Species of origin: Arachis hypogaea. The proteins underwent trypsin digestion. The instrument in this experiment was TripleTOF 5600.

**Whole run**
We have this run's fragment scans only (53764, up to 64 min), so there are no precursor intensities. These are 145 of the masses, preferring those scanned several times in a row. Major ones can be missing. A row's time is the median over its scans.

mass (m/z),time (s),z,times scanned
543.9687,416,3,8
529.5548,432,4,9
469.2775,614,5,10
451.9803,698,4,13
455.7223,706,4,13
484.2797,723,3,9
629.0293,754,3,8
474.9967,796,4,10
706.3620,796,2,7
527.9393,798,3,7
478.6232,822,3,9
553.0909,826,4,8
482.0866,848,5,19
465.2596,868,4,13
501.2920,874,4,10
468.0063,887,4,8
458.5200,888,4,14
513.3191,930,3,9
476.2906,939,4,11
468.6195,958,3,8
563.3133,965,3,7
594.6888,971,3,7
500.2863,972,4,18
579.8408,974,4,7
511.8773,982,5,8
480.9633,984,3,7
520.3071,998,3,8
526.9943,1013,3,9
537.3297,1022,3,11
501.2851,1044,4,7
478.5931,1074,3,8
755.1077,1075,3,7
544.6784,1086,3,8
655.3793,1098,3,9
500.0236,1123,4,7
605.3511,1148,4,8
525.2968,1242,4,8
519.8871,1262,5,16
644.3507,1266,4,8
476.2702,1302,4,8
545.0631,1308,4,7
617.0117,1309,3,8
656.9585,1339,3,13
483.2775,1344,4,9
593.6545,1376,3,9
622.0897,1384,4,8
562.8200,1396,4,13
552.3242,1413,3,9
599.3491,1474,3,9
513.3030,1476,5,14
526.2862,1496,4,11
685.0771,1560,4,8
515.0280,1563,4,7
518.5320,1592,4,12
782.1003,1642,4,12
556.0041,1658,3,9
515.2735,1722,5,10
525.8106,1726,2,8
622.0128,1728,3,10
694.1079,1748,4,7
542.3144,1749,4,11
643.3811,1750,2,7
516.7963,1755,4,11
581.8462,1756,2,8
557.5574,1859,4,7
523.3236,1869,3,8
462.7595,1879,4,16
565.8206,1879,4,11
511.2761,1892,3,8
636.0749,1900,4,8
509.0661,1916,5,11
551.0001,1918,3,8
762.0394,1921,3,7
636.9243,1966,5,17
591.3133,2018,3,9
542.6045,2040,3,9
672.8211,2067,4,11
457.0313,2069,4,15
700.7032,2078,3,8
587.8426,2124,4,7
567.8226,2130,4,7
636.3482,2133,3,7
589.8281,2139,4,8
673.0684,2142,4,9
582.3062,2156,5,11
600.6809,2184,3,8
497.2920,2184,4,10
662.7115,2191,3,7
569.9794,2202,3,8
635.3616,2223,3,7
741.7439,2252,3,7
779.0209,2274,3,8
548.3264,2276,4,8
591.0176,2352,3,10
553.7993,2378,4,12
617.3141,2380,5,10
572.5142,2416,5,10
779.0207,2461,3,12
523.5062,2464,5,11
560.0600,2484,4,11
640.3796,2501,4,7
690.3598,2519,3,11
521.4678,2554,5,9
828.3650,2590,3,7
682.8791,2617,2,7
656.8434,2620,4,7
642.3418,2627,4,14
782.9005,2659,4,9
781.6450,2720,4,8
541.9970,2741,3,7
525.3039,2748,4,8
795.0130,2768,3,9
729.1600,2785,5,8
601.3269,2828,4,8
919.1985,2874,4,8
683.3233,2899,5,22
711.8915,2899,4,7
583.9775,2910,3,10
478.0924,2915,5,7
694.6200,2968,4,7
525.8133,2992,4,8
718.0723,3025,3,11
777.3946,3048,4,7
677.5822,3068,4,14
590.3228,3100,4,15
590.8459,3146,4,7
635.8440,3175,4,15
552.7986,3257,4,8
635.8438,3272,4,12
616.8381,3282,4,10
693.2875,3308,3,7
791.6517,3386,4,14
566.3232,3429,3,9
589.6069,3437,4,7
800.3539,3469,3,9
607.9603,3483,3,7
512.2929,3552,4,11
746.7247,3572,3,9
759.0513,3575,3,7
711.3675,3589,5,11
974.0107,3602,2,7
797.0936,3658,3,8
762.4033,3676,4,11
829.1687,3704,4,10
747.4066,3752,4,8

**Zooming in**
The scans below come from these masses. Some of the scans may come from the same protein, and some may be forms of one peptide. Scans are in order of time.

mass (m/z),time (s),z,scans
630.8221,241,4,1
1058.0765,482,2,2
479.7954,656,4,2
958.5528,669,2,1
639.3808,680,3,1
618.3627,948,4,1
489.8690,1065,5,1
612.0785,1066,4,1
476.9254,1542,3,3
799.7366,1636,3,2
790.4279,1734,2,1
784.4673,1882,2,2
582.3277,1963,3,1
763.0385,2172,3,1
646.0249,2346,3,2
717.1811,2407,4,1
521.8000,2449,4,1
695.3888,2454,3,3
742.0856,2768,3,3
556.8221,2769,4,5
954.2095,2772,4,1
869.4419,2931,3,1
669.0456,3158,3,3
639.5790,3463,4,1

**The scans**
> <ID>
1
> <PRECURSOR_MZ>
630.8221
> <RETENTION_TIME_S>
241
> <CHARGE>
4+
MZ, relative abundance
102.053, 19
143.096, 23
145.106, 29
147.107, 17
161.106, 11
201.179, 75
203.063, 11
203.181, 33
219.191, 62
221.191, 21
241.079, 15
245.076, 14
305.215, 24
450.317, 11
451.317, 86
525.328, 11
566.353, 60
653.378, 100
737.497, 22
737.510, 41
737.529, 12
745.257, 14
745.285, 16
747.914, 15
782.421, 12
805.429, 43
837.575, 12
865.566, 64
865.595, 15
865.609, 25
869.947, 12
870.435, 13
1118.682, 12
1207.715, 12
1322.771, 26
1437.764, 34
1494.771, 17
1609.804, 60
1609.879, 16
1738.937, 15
Identified fragments:
451.317 y1
566.353 y2
653.378 y3
782.421 y4
737.510 b1
865.566 b2
525.328 b4++
1207.715 b6
1322.771 b7
1437.764 b8
747.914 b9++
1609.804 b10
805.429 b10++
869.947 b11++
1118.682 b5-H2O
837.575 a2
245.076 int. DE
305.215 cleaved tag
ID: [iTRAQ8plex]-K[iTRAQ8plex]QPSSADDGDEESDK[iTRAQ8plex]
Confidence: confident
Source protein: HMG box domain-containing protein (Ahy_B04g072982, A0A444ZPA1)

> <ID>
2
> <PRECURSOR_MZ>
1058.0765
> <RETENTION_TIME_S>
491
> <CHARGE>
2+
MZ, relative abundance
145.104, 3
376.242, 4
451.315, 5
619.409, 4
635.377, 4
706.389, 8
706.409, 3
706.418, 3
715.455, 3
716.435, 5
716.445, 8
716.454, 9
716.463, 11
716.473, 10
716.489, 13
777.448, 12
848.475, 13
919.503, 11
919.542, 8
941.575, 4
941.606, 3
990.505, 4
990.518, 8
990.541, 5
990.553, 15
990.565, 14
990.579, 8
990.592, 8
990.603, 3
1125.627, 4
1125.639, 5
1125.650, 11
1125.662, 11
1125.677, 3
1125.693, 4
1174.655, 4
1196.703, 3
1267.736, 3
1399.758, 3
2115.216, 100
Identified fragments: nothing assigned
ID: no reliable match

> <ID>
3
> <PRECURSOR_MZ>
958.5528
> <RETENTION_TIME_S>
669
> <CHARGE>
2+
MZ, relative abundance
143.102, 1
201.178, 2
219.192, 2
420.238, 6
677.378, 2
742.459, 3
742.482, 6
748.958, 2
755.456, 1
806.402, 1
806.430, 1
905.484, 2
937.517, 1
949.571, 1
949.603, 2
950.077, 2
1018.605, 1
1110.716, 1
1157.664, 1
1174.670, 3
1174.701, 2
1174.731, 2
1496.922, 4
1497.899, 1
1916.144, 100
Identified fragments:
742.482 y4
1110.716 y7
1496.922 y11
748.958 y11++
420.238 b1
677.378 b4
806.430 b5
905.484 b6
1174.670 b8
1157.664 b8-NH3
949.571 p-H2O++
950.077 p-NH3++
1916.144 p
ID: [iTRAQ8plex]-DGTVEVLRPPPK[iTRAQ8plex]
Confidence: fairly confident
Source protein: Alpha/beta hydrolase fold-3 domain-containing protein (Ahy_B10g103163, A0A444X3C5)

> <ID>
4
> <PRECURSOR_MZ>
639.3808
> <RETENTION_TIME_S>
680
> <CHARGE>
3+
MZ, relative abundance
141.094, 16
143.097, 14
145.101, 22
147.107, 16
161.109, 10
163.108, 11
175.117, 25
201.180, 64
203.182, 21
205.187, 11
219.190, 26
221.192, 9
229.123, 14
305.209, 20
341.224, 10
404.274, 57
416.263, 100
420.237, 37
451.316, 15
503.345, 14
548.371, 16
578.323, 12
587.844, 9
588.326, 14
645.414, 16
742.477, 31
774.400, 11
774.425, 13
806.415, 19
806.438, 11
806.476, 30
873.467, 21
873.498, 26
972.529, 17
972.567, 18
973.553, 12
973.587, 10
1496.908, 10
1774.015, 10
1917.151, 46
The same neutral mass as scan 3, at another charge and at about the same time. Shared peaks include scan 3's b1, b5, y4 and y11.
Identified fragments:
451.316 y1
548.371 y2
645.414 y3
742.477 y4
1496.908 y11
420.237 b1
806.415 b5
587.844 b8++
ID: [iTRAQ8plex]-DGTVEVLRPPPK[iTRAQ8plex]
Confidence: confident
Source protein: Alpha/beta hydrolase fold-3 domain-containing protein (Ahy_B10g103163, A0A444X3C5)

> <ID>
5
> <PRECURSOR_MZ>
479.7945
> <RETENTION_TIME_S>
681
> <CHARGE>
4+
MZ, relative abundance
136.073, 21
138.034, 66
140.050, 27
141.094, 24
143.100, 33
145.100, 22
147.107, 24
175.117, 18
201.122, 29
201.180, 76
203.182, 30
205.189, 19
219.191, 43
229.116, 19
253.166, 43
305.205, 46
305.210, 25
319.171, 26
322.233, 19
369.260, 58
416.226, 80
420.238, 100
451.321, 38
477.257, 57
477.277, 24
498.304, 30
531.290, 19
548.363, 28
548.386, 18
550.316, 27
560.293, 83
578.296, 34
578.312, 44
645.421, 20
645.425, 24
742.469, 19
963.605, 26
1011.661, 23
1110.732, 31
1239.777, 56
Same neutral mass as scan 4, at another charge and at about the same time. Shared peaks include that scan's b1, y1, y2, y3 and y4.
Identified fragments:
451.321 y1
548.363 y2
645.425 y3
742.469 y4
1011.661 y6
1110.732 y7
1239.777 y8
420.238 b1
477.257 b2
578.312 b3
560.293 b3-H2O
550.316 a3
369.260 int. VLR
498.304 int. EVLR
ID: [iTRAQ8plex]-DGTVEVLRPPPK[iTRAQ8plex]
Confidence: confident
Source protein: Alpha/beta hydrolase fold-3 domain-containing protein (Ahy_B10g103163, A0A444X3C5)

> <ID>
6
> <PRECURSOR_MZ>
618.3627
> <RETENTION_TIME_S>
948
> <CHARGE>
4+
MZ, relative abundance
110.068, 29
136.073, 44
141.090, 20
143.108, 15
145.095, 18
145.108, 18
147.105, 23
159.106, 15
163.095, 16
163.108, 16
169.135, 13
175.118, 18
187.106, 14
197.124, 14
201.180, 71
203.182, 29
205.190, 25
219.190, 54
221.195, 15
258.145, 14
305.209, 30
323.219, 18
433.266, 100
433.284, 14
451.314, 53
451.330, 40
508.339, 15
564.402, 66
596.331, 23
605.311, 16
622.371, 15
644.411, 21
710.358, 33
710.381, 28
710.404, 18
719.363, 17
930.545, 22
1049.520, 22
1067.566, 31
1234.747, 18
Identified fragments:
451.314 y1
564.402 y2
433.266 b1
596.331 b2
710.381 b3
1049.520 b6-H2O
136.073 Y immonium
305.209 cleaved tag
ID: [iTRAQ8plex]-QYNIEDPK[iTRAQ8plex]NPVLK[iTRAQ8plex]
Confidence: fairly confident
Source protein: Selenium-binding protein (Ahy_B03g068764, A0A445AAR7)

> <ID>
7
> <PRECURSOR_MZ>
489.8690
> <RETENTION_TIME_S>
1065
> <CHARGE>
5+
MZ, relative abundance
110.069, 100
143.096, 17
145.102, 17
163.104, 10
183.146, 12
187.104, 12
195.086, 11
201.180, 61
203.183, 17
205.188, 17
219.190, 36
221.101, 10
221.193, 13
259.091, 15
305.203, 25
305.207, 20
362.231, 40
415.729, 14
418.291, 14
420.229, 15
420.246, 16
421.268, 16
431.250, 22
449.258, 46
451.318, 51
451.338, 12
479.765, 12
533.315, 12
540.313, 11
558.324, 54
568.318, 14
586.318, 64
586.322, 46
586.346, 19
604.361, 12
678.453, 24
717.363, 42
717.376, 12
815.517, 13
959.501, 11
Identified fragments:
451.318 y1
678.453 y4
815.517 y5
362.231 b1
449.258 b2
586.322 b3
717.363 b4
415.729 b5++
479.765 b6++
431.250 b2-H2O
568.318 b3-H2O
421.268 a2
558.324 a3
195.086 int. HG
110.069 H immonium
ID: [iTRAQ8plex]-GSHMLQIDVDTEHGGLK[iTRAQ8plex]
Confidence: confident
Source protein: Selenium-binding protein (Ahy_B03g068764, A0A445AAR7)

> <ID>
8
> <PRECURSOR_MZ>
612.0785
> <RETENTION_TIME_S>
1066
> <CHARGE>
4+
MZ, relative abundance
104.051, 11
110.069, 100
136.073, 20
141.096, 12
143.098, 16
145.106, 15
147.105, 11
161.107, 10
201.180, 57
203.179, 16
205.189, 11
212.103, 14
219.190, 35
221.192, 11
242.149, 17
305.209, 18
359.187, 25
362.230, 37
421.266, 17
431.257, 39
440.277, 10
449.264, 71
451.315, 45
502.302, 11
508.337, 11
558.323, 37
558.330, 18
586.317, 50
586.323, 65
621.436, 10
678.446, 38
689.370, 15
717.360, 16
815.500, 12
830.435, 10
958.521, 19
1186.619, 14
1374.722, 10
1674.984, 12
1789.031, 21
The same neutral mass as scan 7, in a different charge state and at about the same time. The peaks in common include that scan's b1, b2, b3, b4, y1, y4 and y5.
Identified fragments:
451.315 y1
621.436 y3
678.446 y4
815.500 y5
1374.722 y10
362.230 b1
449.264 b2
586.323 b3
717.360 b4
359.187 b4++
830.435 b5
958.521 b6
1186.619 b8
431.257 b2-H2O
421.266 a2
558.330 a3
689.370 a4
242.149 int. LQ
104.051 M immonium
110.069 H immonium
305.209 cleaved tag
ID: [iTRAQ8plex]-GSHMLQIDVDTEHGGLK[iTRAQ8plex]
Confidence: confident
Source protein: Selenium-binding protein (Ahy_B03g068764, A0A445AAR7)

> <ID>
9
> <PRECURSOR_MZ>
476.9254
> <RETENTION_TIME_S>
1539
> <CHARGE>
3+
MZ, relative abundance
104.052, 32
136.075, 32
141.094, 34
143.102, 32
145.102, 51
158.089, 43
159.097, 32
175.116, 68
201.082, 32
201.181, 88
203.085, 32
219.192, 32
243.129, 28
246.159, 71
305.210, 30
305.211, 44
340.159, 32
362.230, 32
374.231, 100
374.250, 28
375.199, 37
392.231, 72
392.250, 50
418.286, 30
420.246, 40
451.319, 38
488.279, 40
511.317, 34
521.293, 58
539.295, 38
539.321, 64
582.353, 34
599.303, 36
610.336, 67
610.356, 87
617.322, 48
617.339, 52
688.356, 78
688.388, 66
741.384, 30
Identified fragments:
175.116 y1
246.159 y2
375.199 y3
488.279 y4
617.322 y5
688.356 y6
392.250 b1
539.321 b2
610.356 b3
741.384 b4
158.089 y1-NH3
599.303 y5-H2O
521.293 b2-H2O
511.317 a2
582.353 a3
203.085 int. AM
104.052 M immonium
305.211 cleaved tag
ID: [iTRAQ8plex]-SFAMAELEAR
Confidence: confident
Source protein: Clp R domain-containing protein (Ahy_A05g023880, A0A445D4R1)

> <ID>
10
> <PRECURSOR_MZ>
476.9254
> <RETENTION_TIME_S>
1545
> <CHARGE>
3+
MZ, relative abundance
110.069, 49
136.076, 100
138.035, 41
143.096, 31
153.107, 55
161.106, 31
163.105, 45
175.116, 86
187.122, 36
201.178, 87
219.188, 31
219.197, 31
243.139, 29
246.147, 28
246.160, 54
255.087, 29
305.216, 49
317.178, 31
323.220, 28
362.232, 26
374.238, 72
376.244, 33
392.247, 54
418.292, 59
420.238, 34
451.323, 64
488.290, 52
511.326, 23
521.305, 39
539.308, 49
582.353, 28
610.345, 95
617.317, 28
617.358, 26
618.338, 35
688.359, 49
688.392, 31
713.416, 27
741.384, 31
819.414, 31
The same precursor as scan 9 and at about the same time. The peaks in common include that scan's b2, b3, b4, y1, y2, y4, y5 and y6.
Identified fragments:
175.116 y1
246.160 y2
488.290 y4
617.317 y5
688.359 y6
819.414 y7
392.247 b1
539.308 b2
610.345 b3
741.384 b4
521.305 b2-H2O
511.326 a2
582.353 a3
ID: [iTRAQ8plex]-SFAMAELEAR
Confidence: confident
Source protein: Clp R domain-containing protein (Ahy_A05g023880, A0A445D4R1)

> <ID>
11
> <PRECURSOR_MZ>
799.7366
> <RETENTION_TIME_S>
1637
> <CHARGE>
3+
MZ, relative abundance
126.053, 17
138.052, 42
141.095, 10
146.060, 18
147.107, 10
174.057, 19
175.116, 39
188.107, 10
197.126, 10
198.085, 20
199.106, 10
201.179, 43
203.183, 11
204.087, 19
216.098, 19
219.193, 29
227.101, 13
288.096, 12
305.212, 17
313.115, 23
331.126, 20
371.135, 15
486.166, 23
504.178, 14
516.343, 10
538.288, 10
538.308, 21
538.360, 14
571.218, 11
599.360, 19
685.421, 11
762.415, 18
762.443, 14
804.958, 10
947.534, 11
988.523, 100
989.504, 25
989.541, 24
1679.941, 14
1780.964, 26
Identified fragments:
175.116 y1
599.360 y5
762.415 y6
988.523 y8
804.958 y11++
1679.941 y12
1780.964 y13
947.534 y14++
174.057 b1
288.096 b2
504.178 b4
371.135 b3-H2O
486.166 b4-H2O
989.504 b15-NH3++
216.098 int. NT
227.101 int. PE
313.115 int. NTD-H2O
331.126 int. NTD
305.212 cleaved tag
ID: [Acetyl]-MNTDITASTK[iTRAQ8plex]PEYPVIDR
Confidence: confident
Source protein: NADH-ubiquinone oxidoreductase 21kDa subunit N-terminal domain-containing protein (Ahy_B04g069612, A0A444ZD95)

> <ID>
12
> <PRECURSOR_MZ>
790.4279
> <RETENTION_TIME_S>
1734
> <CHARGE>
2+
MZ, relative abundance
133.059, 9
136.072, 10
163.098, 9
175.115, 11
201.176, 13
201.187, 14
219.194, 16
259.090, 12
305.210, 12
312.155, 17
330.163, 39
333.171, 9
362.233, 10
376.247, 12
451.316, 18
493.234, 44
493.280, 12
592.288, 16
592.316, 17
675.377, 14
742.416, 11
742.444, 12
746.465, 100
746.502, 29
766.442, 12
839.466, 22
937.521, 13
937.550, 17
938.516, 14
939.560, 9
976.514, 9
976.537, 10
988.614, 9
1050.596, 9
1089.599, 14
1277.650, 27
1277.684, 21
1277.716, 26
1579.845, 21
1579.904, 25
Identified fragments:
451.316 y1
746.465 y4
988.614 y6
330.163 b3
493.234 b4
592.288 b5
312.155 b3-H2O
305.210 cleaved tag
ID: [Acetyl]-STVYVLEPPTK[iTRAQ8plex]
Confidence: confident
Source protein: PPIase cyclophilin-type domain-containing protein (Ahy_A06g030645, A0A445CWX6)

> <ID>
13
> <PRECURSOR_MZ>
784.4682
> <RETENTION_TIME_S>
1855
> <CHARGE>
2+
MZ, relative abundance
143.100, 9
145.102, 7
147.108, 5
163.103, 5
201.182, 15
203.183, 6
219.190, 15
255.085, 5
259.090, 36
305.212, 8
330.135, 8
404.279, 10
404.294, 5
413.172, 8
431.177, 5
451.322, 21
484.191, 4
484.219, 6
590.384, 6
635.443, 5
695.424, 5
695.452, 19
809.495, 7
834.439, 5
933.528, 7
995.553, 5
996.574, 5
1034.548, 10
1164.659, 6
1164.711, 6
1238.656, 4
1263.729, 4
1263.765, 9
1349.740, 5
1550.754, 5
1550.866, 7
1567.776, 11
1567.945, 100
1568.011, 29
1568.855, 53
Identified fragments:
451.322 y1
635.443 y3
404.279 b1
590.384 b3
933.528 b6
305.212 cleaved tag
ID: [iTRAQ8plex]-VSVLN[Deamidated]DALK[iTRAQ8plex]
Confidence: tentative
Source protein: 30S ribosomal protein S8, chloroplastic (Ahy_B09g100076, A0A444XVM3), if the peptide is right

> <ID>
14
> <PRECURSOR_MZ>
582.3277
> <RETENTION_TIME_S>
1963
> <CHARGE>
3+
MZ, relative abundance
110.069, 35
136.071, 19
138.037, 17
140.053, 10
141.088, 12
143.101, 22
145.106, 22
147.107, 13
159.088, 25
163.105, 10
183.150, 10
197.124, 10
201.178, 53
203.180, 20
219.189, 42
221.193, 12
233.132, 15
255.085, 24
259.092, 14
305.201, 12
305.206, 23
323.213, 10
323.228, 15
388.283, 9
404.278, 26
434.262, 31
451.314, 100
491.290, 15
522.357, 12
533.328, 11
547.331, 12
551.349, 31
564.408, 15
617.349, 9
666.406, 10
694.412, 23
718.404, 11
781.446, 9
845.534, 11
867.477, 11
Identified fragments:
451.314 y1
434.262 b1
547.331 b2
694.412 b3
666.406 a3
ID: [iTRAQ8plex]-ELFIDGEWK[iTRAQ8plex]
Confidence: leaning
Other candidates: [iTRAQ8plex]-ELFSEVGDLK[iTRAQ8plex], doubtful
Source protein: aminobutyraldehyde dehydrogenase (Ahy_B05g076147, A0A444Z2N9), if the peptide is right

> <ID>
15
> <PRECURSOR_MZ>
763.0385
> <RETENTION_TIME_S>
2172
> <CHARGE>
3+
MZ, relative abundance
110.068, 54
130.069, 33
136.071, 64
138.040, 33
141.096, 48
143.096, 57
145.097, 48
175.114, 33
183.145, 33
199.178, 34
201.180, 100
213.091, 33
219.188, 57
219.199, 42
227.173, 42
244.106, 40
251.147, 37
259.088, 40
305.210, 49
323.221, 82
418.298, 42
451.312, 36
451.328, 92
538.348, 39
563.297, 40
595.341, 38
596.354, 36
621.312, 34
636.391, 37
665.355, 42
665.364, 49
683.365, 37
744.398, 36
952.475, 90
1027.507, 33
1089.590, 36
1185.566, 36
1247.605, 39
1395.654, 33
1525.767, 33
Identified fragments:
563.297 y4
596.354 b3
683.365 b4
665.364 b4-H2O
305.210 cleaved tag
ID: [iTRAQ8plex]-PGHSPLFGYDYWYQPR
Confidence: tentative
Source protein: Selenium-binding protein (Ahy_B03g068764, A0A445AAR7), if the peptide is right

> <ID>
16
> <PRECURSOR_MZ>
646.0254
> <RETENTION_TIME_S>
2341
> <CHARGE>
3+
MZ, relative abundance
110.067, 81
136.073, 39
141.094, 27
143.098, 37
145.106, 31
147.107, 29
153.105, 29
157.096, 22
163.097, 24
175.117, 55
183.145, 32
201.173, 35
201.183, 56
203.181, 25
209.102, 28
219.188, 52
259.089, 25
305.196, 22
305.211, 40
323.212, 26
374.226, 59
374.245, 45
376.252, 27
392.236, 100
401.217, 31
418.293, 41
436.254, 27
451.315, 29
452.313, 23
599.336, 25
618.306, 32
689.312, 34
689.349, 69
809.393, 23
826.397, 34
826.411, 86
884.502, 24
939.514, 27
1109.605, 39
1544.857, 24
Identified fragments:
175.117 y1
618.306 y4
689.349 y5
826.397 y6
1109.605 y9
1544.857 y13
884.502 b6
809.393 y6-NH3
ID: [iTRAQ8plex]-SPPIQGLLHAWQER
Confidence: confident
Source protein: DUF632 domain-containing protein (Ahy_A07g037353, A0A445CIG9)

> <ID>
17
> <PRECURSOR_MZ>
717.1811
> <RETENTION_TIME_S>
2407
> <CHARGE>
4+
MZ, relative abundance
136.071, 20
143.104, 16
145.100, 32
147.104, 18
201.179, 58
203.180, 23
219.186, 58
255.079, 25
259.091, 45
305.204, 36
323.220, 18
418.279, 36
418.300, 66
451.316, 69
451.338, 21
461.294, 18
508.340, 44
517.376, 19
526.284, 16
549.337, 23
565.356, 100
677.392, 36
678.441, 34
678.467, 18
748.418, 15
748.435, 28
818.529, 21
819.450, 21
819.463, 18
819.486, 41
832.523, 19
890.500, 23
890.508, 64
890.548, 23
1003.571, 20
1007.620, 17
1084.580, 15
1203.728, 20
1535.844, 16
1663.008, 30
Identified fragments:
451.316 y1
508.340 y2
565.356 y3
678.441 y4
1007.620 y7
1203.728 y9
818.529 y10++
418.300 b1
549.337 b2
677.392 b3
748.435 b4
819.463 b5
890.508 b6
1663.008 b10
526.284 int. PVSLE
ID: [iTRAQ8plex]-IMQAAALQVK[iTRAQ8plex]PVSLELGGK[iTRAQ8plex]
Confidence: confident
Source protein: aminobutyraldehyde dehydrogenase (Ahy_B05g076147, A0A444Z2N9)

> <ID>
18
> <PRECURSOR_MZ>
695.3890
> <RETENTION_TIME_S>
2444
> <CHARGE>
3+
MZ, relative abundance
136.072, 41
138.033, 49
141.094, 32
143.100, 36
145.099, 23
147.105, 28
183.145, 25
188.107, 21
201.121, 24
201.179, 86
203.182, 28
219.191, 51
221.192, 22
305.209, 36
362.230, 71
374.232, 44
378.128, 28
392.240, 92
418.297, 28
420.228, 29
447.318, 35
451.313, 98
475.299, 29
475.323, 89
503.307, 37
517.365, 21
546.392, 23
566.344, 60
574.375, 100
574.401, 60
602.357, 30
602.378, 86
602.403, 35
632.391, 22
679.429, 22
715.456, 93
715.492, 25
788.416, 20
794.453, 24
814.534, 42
Identified fragments:
451.313 y1
566.344 y2
679.429 y3
794.453 y4
392.240 b1
602.378 b3
715.456 b4
814.534 b5
574.375 a3
378.128 int. FDD
305.209 cleaved tag
ID: [iTRAQ8plex]-SPIIVFDDVDIDK[iTRAQ8plex]
Confidence: confident
Source protein: aminobutyraldehyde dehydrogenase (Ahy_B05g076147, A0A444Z2N9)

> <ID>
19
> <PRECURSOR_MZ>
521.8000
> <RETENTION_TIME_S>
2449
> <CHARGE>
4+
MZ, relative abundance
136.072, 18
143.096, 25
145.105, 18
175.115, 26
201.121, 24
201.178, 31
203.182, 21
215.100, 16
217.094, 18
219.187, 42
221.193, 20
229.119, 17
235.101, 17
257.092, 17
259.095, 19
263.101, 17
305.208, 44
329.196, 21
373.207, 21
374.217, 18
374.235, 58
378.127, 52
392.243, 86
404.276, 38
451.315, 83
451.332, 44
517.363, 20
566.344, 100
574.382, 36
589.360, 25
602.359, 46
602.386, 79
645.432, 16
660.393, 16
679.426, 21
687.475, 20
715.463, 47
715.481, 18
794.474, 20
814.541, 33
Same neutral mass as scan 18, at another charge and at about the same time. The peaks in common include scan 18's b1, b3, b4, b5, y1, y2 and y3.
Identified fragments:
451.315 y1
566.344 y2
679.426 y3
392.243 b1
602.386 b3
715.463 b4
814.541 b5
574.382 a3
378.127 int. FDD
ID: [iTRAQ8plex]-SPIIVFDDVDIDK[iTRAQ8plex]
Confidence: confident
Source protein: aminobutyraldehyde dehydrogenase (Ahy_B05g076147, A0A444Z2N9)

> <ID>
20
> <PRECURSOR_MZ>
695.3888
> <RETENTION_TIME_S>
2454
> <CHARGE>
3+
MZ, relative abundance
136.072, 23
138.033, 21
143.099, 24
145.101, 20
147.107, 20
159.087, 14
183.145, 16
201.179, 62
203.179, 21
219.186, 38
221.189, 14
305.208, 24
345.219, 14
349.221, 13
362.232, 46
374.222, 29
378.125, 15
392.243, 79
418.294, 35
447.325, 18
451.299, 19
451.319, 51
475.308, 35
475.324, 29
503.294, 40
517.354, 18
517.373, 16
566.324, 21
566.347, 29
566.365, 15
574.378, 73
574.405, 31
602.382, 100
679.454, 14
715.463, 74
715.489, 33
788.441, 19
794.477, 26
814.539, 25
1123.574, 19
Same precursor as scan 18 and at about the same time. Shared peaks include that scan's b1, b3, b4, b5, y1 and y2.
Identified fragments:
451.319 y1
566.347 y2
1123.574 y7
392.243 b1
602.382 b3
715.463 b4
814.539 b5
574.378 a3
ID: [iTRAQ8plex]-SPIIVFDDVDIDK[iTRAQ8plex]
Confidence: confident
Source protein: aminobutyraldehyde dehydrogenase (Ahy_B05g076147, A0A444Z2N9)

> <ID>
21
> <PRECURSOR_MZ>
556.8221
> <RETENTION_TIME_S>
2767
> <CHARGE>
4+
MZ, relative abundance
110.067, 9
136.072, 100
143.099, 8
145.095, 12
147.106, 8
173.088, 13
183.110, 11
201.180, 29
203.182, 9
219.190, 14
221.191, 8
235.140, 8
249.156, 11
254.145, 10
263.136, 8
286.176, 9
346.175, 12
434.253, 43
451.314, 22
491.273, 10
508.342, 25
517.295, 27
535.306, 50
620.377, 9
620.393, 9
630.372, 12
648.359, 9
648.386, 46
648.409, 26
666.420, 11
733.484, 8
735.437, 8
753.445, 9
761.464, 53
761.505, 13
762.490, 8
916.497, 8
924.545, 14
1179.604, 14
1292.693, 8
Identified fragments:
451.314 y1
508.342 y2
666.420 y4
753.445 y5
916.497 y6
434.253 b1
535.306 b2
648.386 b3
761.464 b4
924.545 b5
648.409 y4-H2O
735.437 y5-H2O
517.295 b2-H2O
630.372 b3-H2O
620.393 a3
286.176 int. TAL
ID: [iTRAQ8plex]-ETLLYVTALYSGTGK[iTRAQ8plex]
Confidence: confident
Source protein: Selenium-binding protein (Ahy_B03g068764, A0A445AAR7)

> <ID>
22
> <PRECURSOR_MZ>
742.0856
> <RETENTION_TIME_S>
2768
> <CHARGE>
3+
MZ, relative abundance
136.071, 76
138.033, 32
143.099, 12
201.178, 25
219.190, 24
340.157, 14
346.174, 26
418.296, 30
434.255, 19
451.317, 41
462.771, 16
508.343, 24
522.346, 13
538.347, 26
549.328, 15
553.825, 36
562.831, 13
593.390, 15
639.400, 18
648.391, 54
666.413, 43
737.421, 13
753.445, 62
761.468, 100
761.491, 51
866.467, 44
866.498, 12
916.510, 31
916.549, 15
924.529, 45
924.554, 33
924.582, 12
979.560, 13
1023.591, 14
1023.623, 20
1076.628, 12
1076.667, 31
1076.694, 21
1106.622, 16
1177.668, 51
Same neutral mass as scan 21, at another charge and at about the same time. The peaks in common include scan 21's b3, b4, b5, y1, y2, y4, y5 and y6.
Identified fragments:
451.317 y1
508.343 y2
666.413 y4
753.445 y5
916.510 y6
434.255 b1
648.391 b3
761.468 b4
924.529 b5
1023.591 b6
1106.622 b7-H2O
1177.668 b8-H2O
ID: [iTRAQ8plex]-ETLLYVTALYSGTGK[iTRAQ8plex]
Confidence: confident
Source protein: Selenium-binding protein (Ahy_B03g068764, A0A445AAR7)

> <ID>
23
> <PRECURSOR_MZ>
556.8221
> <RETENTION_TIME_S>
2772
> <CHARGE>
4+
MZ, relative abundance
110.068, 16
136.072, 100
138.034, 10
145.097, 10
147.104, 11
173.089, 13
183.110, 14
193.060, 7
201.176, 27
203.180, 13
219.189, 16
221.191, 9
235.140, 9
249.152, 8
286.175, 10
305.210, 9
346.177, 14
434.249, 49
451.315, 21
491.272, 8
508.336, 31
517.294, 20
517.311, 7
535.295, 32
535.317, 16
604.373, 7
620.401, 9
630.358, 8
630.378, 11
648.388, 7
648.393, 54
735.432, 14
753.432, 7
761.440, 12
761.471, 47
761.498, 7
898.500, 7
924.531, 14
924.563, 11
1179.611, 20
The same precursor as scan 21 and at about the same time. Shared peaks include that scan's b1, b2, b3, b4, b5, y1, y2 and y5.
Identified fragments:
451.315 y1
508.336 y2
753.432 y5
434.249 b1
535.295 b2
648.388 b3
761.471 b4
924.531 b5
648.393 y4-H2O
735.432 y5-H2O
898.500 y6-H2O
517.294 b2-H2O
630.378 b3-H2O
620.401 a3
145.097 int. TA-CO
173.089 int. TA
286.175 int. TAL
136.072 Y immonium
305.210 cleaved tag
ID: [iTRAQ8plex]-ETLLYVTALYSGTGK[iTRAQ8plex]
Confidence: confident
Source protein: Selenium-binding protein (Ahy_B03g068764, A0A445AAR7)

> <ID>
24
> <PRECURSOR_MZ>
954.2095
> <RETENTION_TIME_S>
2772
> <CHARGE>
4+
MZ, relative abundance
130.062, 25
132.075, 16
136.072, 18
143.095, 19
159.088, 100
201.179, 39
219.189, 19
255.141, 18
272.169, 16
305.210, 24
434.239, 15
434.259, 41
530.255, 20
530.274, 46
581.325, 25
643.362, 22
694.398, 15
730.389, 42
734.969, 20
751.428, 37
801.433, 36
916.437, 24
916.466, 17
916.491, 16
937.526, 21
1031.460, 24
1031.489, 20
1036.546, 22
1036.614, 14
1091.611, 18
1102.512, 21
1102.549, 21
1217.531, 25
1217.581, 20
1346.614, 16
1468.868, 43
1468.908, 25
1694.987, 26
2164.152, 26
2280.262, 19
Identified fragments:
272.169 y2
530.274 y5
643.362 y6
730.389 y7
801.433 y8
916.437 y9
1031.489 y10
1102.512 y11
1217.531 y12
434.259 b1
581.325 b2
694.398 b3
751.428 b4
937.526 b5
1468.868 b7
1694.987 b9
255.141 y2-NH3
2164.152 b14-H2O
ID: [iTRAQ8plex]-EFIGWVK[iTRAQ8plex]PEVADDSVWEDADDASLGNSPR as its M+1 isotope
Confidence: confident
Source protein: Uncharacterized protein (Ahy_A10g049345, A0A445B6X0)

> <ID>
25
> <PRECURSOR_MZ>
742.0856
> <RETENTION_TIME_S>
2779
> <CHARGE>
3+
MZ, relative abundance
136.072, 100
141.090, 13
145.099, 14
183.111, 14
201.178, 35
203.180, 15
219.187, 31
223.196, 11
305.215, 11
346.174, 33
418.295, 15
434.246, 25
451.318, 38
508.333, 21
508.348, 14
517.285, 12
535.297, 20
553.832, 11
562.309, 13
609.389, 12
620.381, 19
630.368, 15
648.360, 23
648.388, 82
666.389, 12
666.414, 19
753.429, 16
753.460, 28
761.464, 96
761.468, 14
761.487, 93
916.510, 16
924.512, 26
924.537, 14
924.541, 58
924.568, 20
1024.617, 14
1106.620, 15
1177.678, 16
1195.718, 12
The same precursor as scan 22 and at about the same time. Recurring here: scan 22's b3, b4, b5, y1, y2, y4, y5 and y6.
Identified fragments:
451.318 y1
508.333 y2
609.389 y3
666.414 y4
753.429 y5
916.510 y6
535.297 b2
648.388 b3
761.468 b4
924.537 b5
517.285 b2-H2O
630.368 b3-H2O
1106.620 b7-H2O
1177.678 b8-H2O
620.381 a3
305.215 cleaved tag
ID: [iTRAQ8plex]-ETLLYVTALYSGTGK[iTRAQ8plex]
Confidence: confident
Source protein: Selenium-binding protein (Ahy_B03g068764, A0A445AAR7)

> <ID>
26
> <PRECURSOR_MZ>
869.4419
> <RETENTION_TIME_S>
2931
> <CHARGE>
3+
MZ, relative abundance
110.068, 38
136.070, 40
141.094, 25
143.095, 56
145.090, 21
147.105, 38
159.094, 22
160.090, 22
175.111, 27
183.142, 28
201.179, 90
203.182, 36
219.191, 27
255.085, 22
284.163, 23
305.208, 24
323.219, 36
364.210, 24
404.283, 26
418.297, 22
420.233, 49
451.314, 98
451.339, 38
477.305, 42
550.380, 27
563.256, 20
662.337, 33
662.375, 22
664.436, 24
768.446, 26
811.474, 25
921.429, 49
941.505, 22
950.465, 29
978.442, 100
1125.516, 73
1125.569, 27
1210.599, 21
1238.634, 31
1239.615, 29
Identified fragments:
451.314 y1
550.380 y2
664.436 y3
420.233 b1
662.337 b4
921.429 b7
978.442 b8
1125.516 b9
1125.569 y7-NH3
1238.634 y8-NH3
ID: [iTRAQ8plex]-DGNASGN[Deamidated]GFLLLDSEFNVK[iTRAQ8plex]
Confidence: fairly confident
Source protein: Selenium-binding protein (Ahy_B03g068764, A0A445AAR7)

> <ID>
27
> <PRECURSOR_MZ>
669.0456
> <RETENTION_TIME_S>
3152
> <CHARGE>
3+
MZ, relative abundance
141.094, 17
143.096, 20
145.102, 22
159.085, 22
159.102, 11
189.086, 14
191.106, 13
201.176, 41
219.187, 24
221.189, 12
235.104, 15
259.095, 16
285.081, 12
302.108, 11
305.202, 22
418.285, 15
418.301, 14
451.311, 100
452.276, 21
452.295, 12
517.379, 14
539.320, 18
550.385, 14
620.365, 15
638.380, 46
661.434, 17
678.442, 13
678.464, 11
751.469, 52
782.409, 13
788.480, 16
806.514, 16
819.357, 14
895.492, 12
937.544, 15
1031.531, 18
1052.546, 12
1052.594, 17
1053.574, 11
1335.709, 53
Identified fragments:
451.311 y1
550.385 y2
678.442 y3
806.514 y4
452.276 b1
539.320 b2
638.380 b3
751.469 b4
937.544 b5
620.365 b3-H2O
ID: [iTRAQ8plex]-FSVIWDFQQVK[iTRAQ8plex]
Confidence: fairly confident
Source protein: Uncharacterized protein (Ahy_A10g049345, A0A445B6X0)

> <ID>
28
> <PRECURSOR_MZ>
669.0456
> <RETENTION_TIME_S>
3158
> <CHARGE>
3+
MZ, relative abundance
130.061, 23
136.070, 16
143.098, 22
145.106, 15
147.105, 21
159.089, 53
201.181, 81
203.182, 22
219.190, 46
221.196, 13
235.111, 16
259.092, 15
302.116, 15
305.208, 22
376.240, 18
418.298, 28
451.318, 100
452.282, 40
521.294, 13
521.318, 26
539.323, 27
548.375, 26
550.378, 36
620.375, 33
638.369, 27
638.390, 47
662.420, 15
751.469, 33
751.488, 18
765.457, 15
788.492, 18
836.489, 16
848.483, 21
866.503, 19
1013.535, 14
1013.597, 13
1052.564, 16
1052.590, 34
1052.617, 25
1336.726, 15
The same precursor as scan 27 and at about the same time. Shared peaks include that scan's b1, b2, b3, b4, y1 and y2.
Identified fragments:
451.318 y1
550.378 y2
452.282 b1
539.323 b2
638.390 b3
751.469 b4
1052.564 b6
788.492 y4-H2O
521.294 b2-H2O
620.375 b3-H2O
ID: [iTRAQ8plex]-FSVIWDFQQVK[iTRAQ8plex]
Confidence: confident
Source protein: Uncharacterized protein (Ahy_A10g049345, A0A445B6X0)

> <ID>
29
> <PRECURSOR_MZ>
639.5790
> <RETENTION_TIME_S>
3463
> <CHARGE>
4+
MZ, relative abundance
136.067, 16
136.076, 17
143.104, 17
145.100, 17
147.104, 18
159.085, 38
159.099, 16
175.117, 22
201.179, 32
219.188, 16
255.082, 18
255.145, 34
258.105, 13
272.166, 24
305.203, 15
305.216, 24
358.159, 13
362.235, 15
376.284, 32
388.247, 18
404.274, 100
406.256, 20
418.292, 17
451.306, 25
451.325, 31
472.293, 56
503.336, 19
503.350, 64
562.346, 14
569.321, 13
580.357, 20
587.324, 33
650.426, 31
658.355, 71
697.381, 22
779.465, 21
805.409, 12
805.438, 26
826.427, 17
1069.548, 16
Identified fragments:
451.325 y1
580.357 y2
406.256 b1
569.321 b2
697.381 b3
826.427 b4
562.346 y2-H2O
136.076 Y immonium
ID: [iTRAQ8plex]-TYQEWGWNIFQAFEK[iTRAQ8plex]
Confidence: fairly confident
Source protein: alpha-1,2-Mannosidase (Ahy_A09g046753, A0A445BQU4)

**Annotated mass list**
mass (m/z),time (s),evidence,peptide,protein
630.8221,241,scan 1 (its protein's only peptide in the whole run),[iTRAQ8plex]-K[iTRAQ8plex]QPSSADDGDEESDK[iTRAQ8plex],HMG box domain-containing protein (A0A444ZPA1) (rests on one peptide)
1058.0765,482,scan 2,unassigned,-
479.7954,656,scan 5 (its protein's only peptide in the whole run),[iTRAQ8plex]-DGTVEVLRPPPK[iTRAQ8plex],Alpha/beta hydrolase fold-3 domain-containing protein (A0A444X3C5) (rests on one peptide)
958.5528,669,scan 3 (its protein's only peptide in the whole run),[iTRAQ8plex]-DGTVEVLRPPPK[iTRAQ8plex],Alpha/beta hydrolase fold-3 domain-containing protein (A0A444X3C5) (rests on one peptide)
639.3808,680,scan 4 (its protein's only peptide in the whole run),[iTRAQ8plex]-DGTVEVLRPPPK[iTRAQ8plex],Alpha/beta hydrolase fold-3 domain-containing protein (A0A444X3C5) (rests on one peptide)
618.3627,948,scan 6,[iTRAQ8plex]-QYNIEDPK[iTRAQ8plex]NPVLK[iTRAQ8plex],Selenium-binding protein (A0A445AAR7)
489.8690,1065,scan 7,[iTRAQ8plex]-GSHMLQIDVDTEHGGLK[iTRAQ8plex],Selenium-binding protein (A0A445AAR7)
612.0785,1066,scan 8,[iTRAQ8plex]-GSHMLQIDVDTEHGGLK[iTRAQ8plex],Selenium-binding protein (A0A445AAR7)
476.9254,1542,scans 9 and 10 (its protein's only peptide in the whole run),[iTRAQ8plex]-SFAMAELEAR,Clp R domain-containing protein (A0A445D4R1) (rests on one peptide)
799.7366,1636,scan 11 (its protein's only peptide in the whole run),[Acetyl]-MNTDITASTK[iTRAQ8plex]PEYPVIDR,NADH-ubiquinone oxidoreductase 21kDa subunit N-terminal domain-containing protein (A0A444ZD95) (rests on one peptide)
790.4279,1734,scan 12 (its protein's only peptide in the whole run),[Acetyl]-STVYVLEPPTK[iTRAQ8plex],PPIase cyclophilin-type domain-containing protein (A0A445CWX6) (rests on one peptide)
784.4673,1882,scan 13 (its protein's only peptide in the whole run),[iTRAQ8plex]-VSVLN[Deamidated]DALK[iTRAQ8plex] (only a guess),"30S ribosomal protein S8, chloroplastic (A0A444XVM3), if the peptide is right (rests on one peptide)"
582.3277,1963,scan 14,[iTRAQ8plex]-ELFIDGEWK[iTRAQ8plex] (uncertain),"aminobutyraldehyde dehydrogenase (A0A444Z2N9), if the peptide is right"
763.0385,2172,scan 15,[iTRAQ8plex]-PGHSPLFGYDYWYQPR (uncertain),"Selenium-binding protein (A0A445AAR7), if the peptide is right"
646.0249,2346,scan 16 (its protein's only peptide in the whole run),[iTRAQ8plex]-SPPIQGLLHAWQER,DUF632 domain-containing protein (A0A445CIG9) (rests on one peptide)
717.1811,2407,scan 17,[iTRAQ8plex]-IMQAAALQVK[iTRAQ8plex]PVSLELGGK[iTRAQ8plex],aminobutyraldehyde dehydrogenase (A0A444Z2N9)
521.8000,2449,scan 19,[iTRAQ8plex]-SPIIVFDDVDIDK[iTRAQ8plex],aminobutyraldehyde dehydrogenase (A0A444Z2N9)
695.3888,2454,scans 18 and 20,[iTRAQ8plex]-SPIIVFDDVDIDK[iTRAQ8plex],aminobutyraldehyde dehydrogenase (A0A444Z2N9)
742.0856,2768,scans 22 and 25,[iTRAQ8plex]-ETLLYVTALYSGTGK[iTRAQ8plex],Selenium-binding protein (A0A445AAR7)
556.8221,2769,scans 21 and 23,[iTRAQ8plex]-ETLLYVTALYSGTGK[iTRAQ8plex],Selenium-binding protein (A0A445AAR7)
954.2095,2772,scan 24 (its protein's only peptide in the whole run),[iTRAQ8plex]-EFIGWVK[iTRAQ8plex]PEVADDSVWEDADDASLGNSPR as its M+1 isotope,Uncharacterized protein (A0A445B6X0) (rests on one peptide)
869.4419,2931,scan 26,[iTRAQ8plex]-DGNASGN[Deamidated]GFLLLDSEFNVK[iTRAQ8plex],Selenium-binding protein (A0A445AAR7)
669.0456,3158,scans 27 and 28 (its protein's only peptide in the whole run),[iTRAQ8plex]-FSVIWDFQQVK[iTRAQ8plex],Uncharacterized protein (A0A445B6X0) (rests on one peptide)
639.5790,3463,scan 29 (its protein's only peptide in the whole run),[iTRAQ8plex]-TYQEWGWNIFQAFEK[iTRAQ8plex],"alpha-1,2-Mannosidase (A0A445BQU4) (rests on one peptide)"

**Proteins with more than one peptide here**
- Scans 6, 7, 8, 21, 22, 23, 25 and 26: 4 peptides of Selenium-binding protein (Ahy_B03g068764, A0A445AAR7). These scans cover residues 45-59, 177-195, 356-368 and 443-459 of its 494 residues. Scan 15 may belong here too.
- Scans 17, 18, 19 and 20: 2 peptides of aminobutyraldehyde dehydrogenase (Ahy_B05g076147, A0A444Z2N9). These scans cover residues 246-277 of its 503 residues. Scan 14 may belong here too.
- Scans 24, 27 and 28: 2 peptides of Uncharacterized protein (Ahy_A10g049345, A0A445B6X0). These scans cover residues 210-238 and 562-572 of its 639 residues.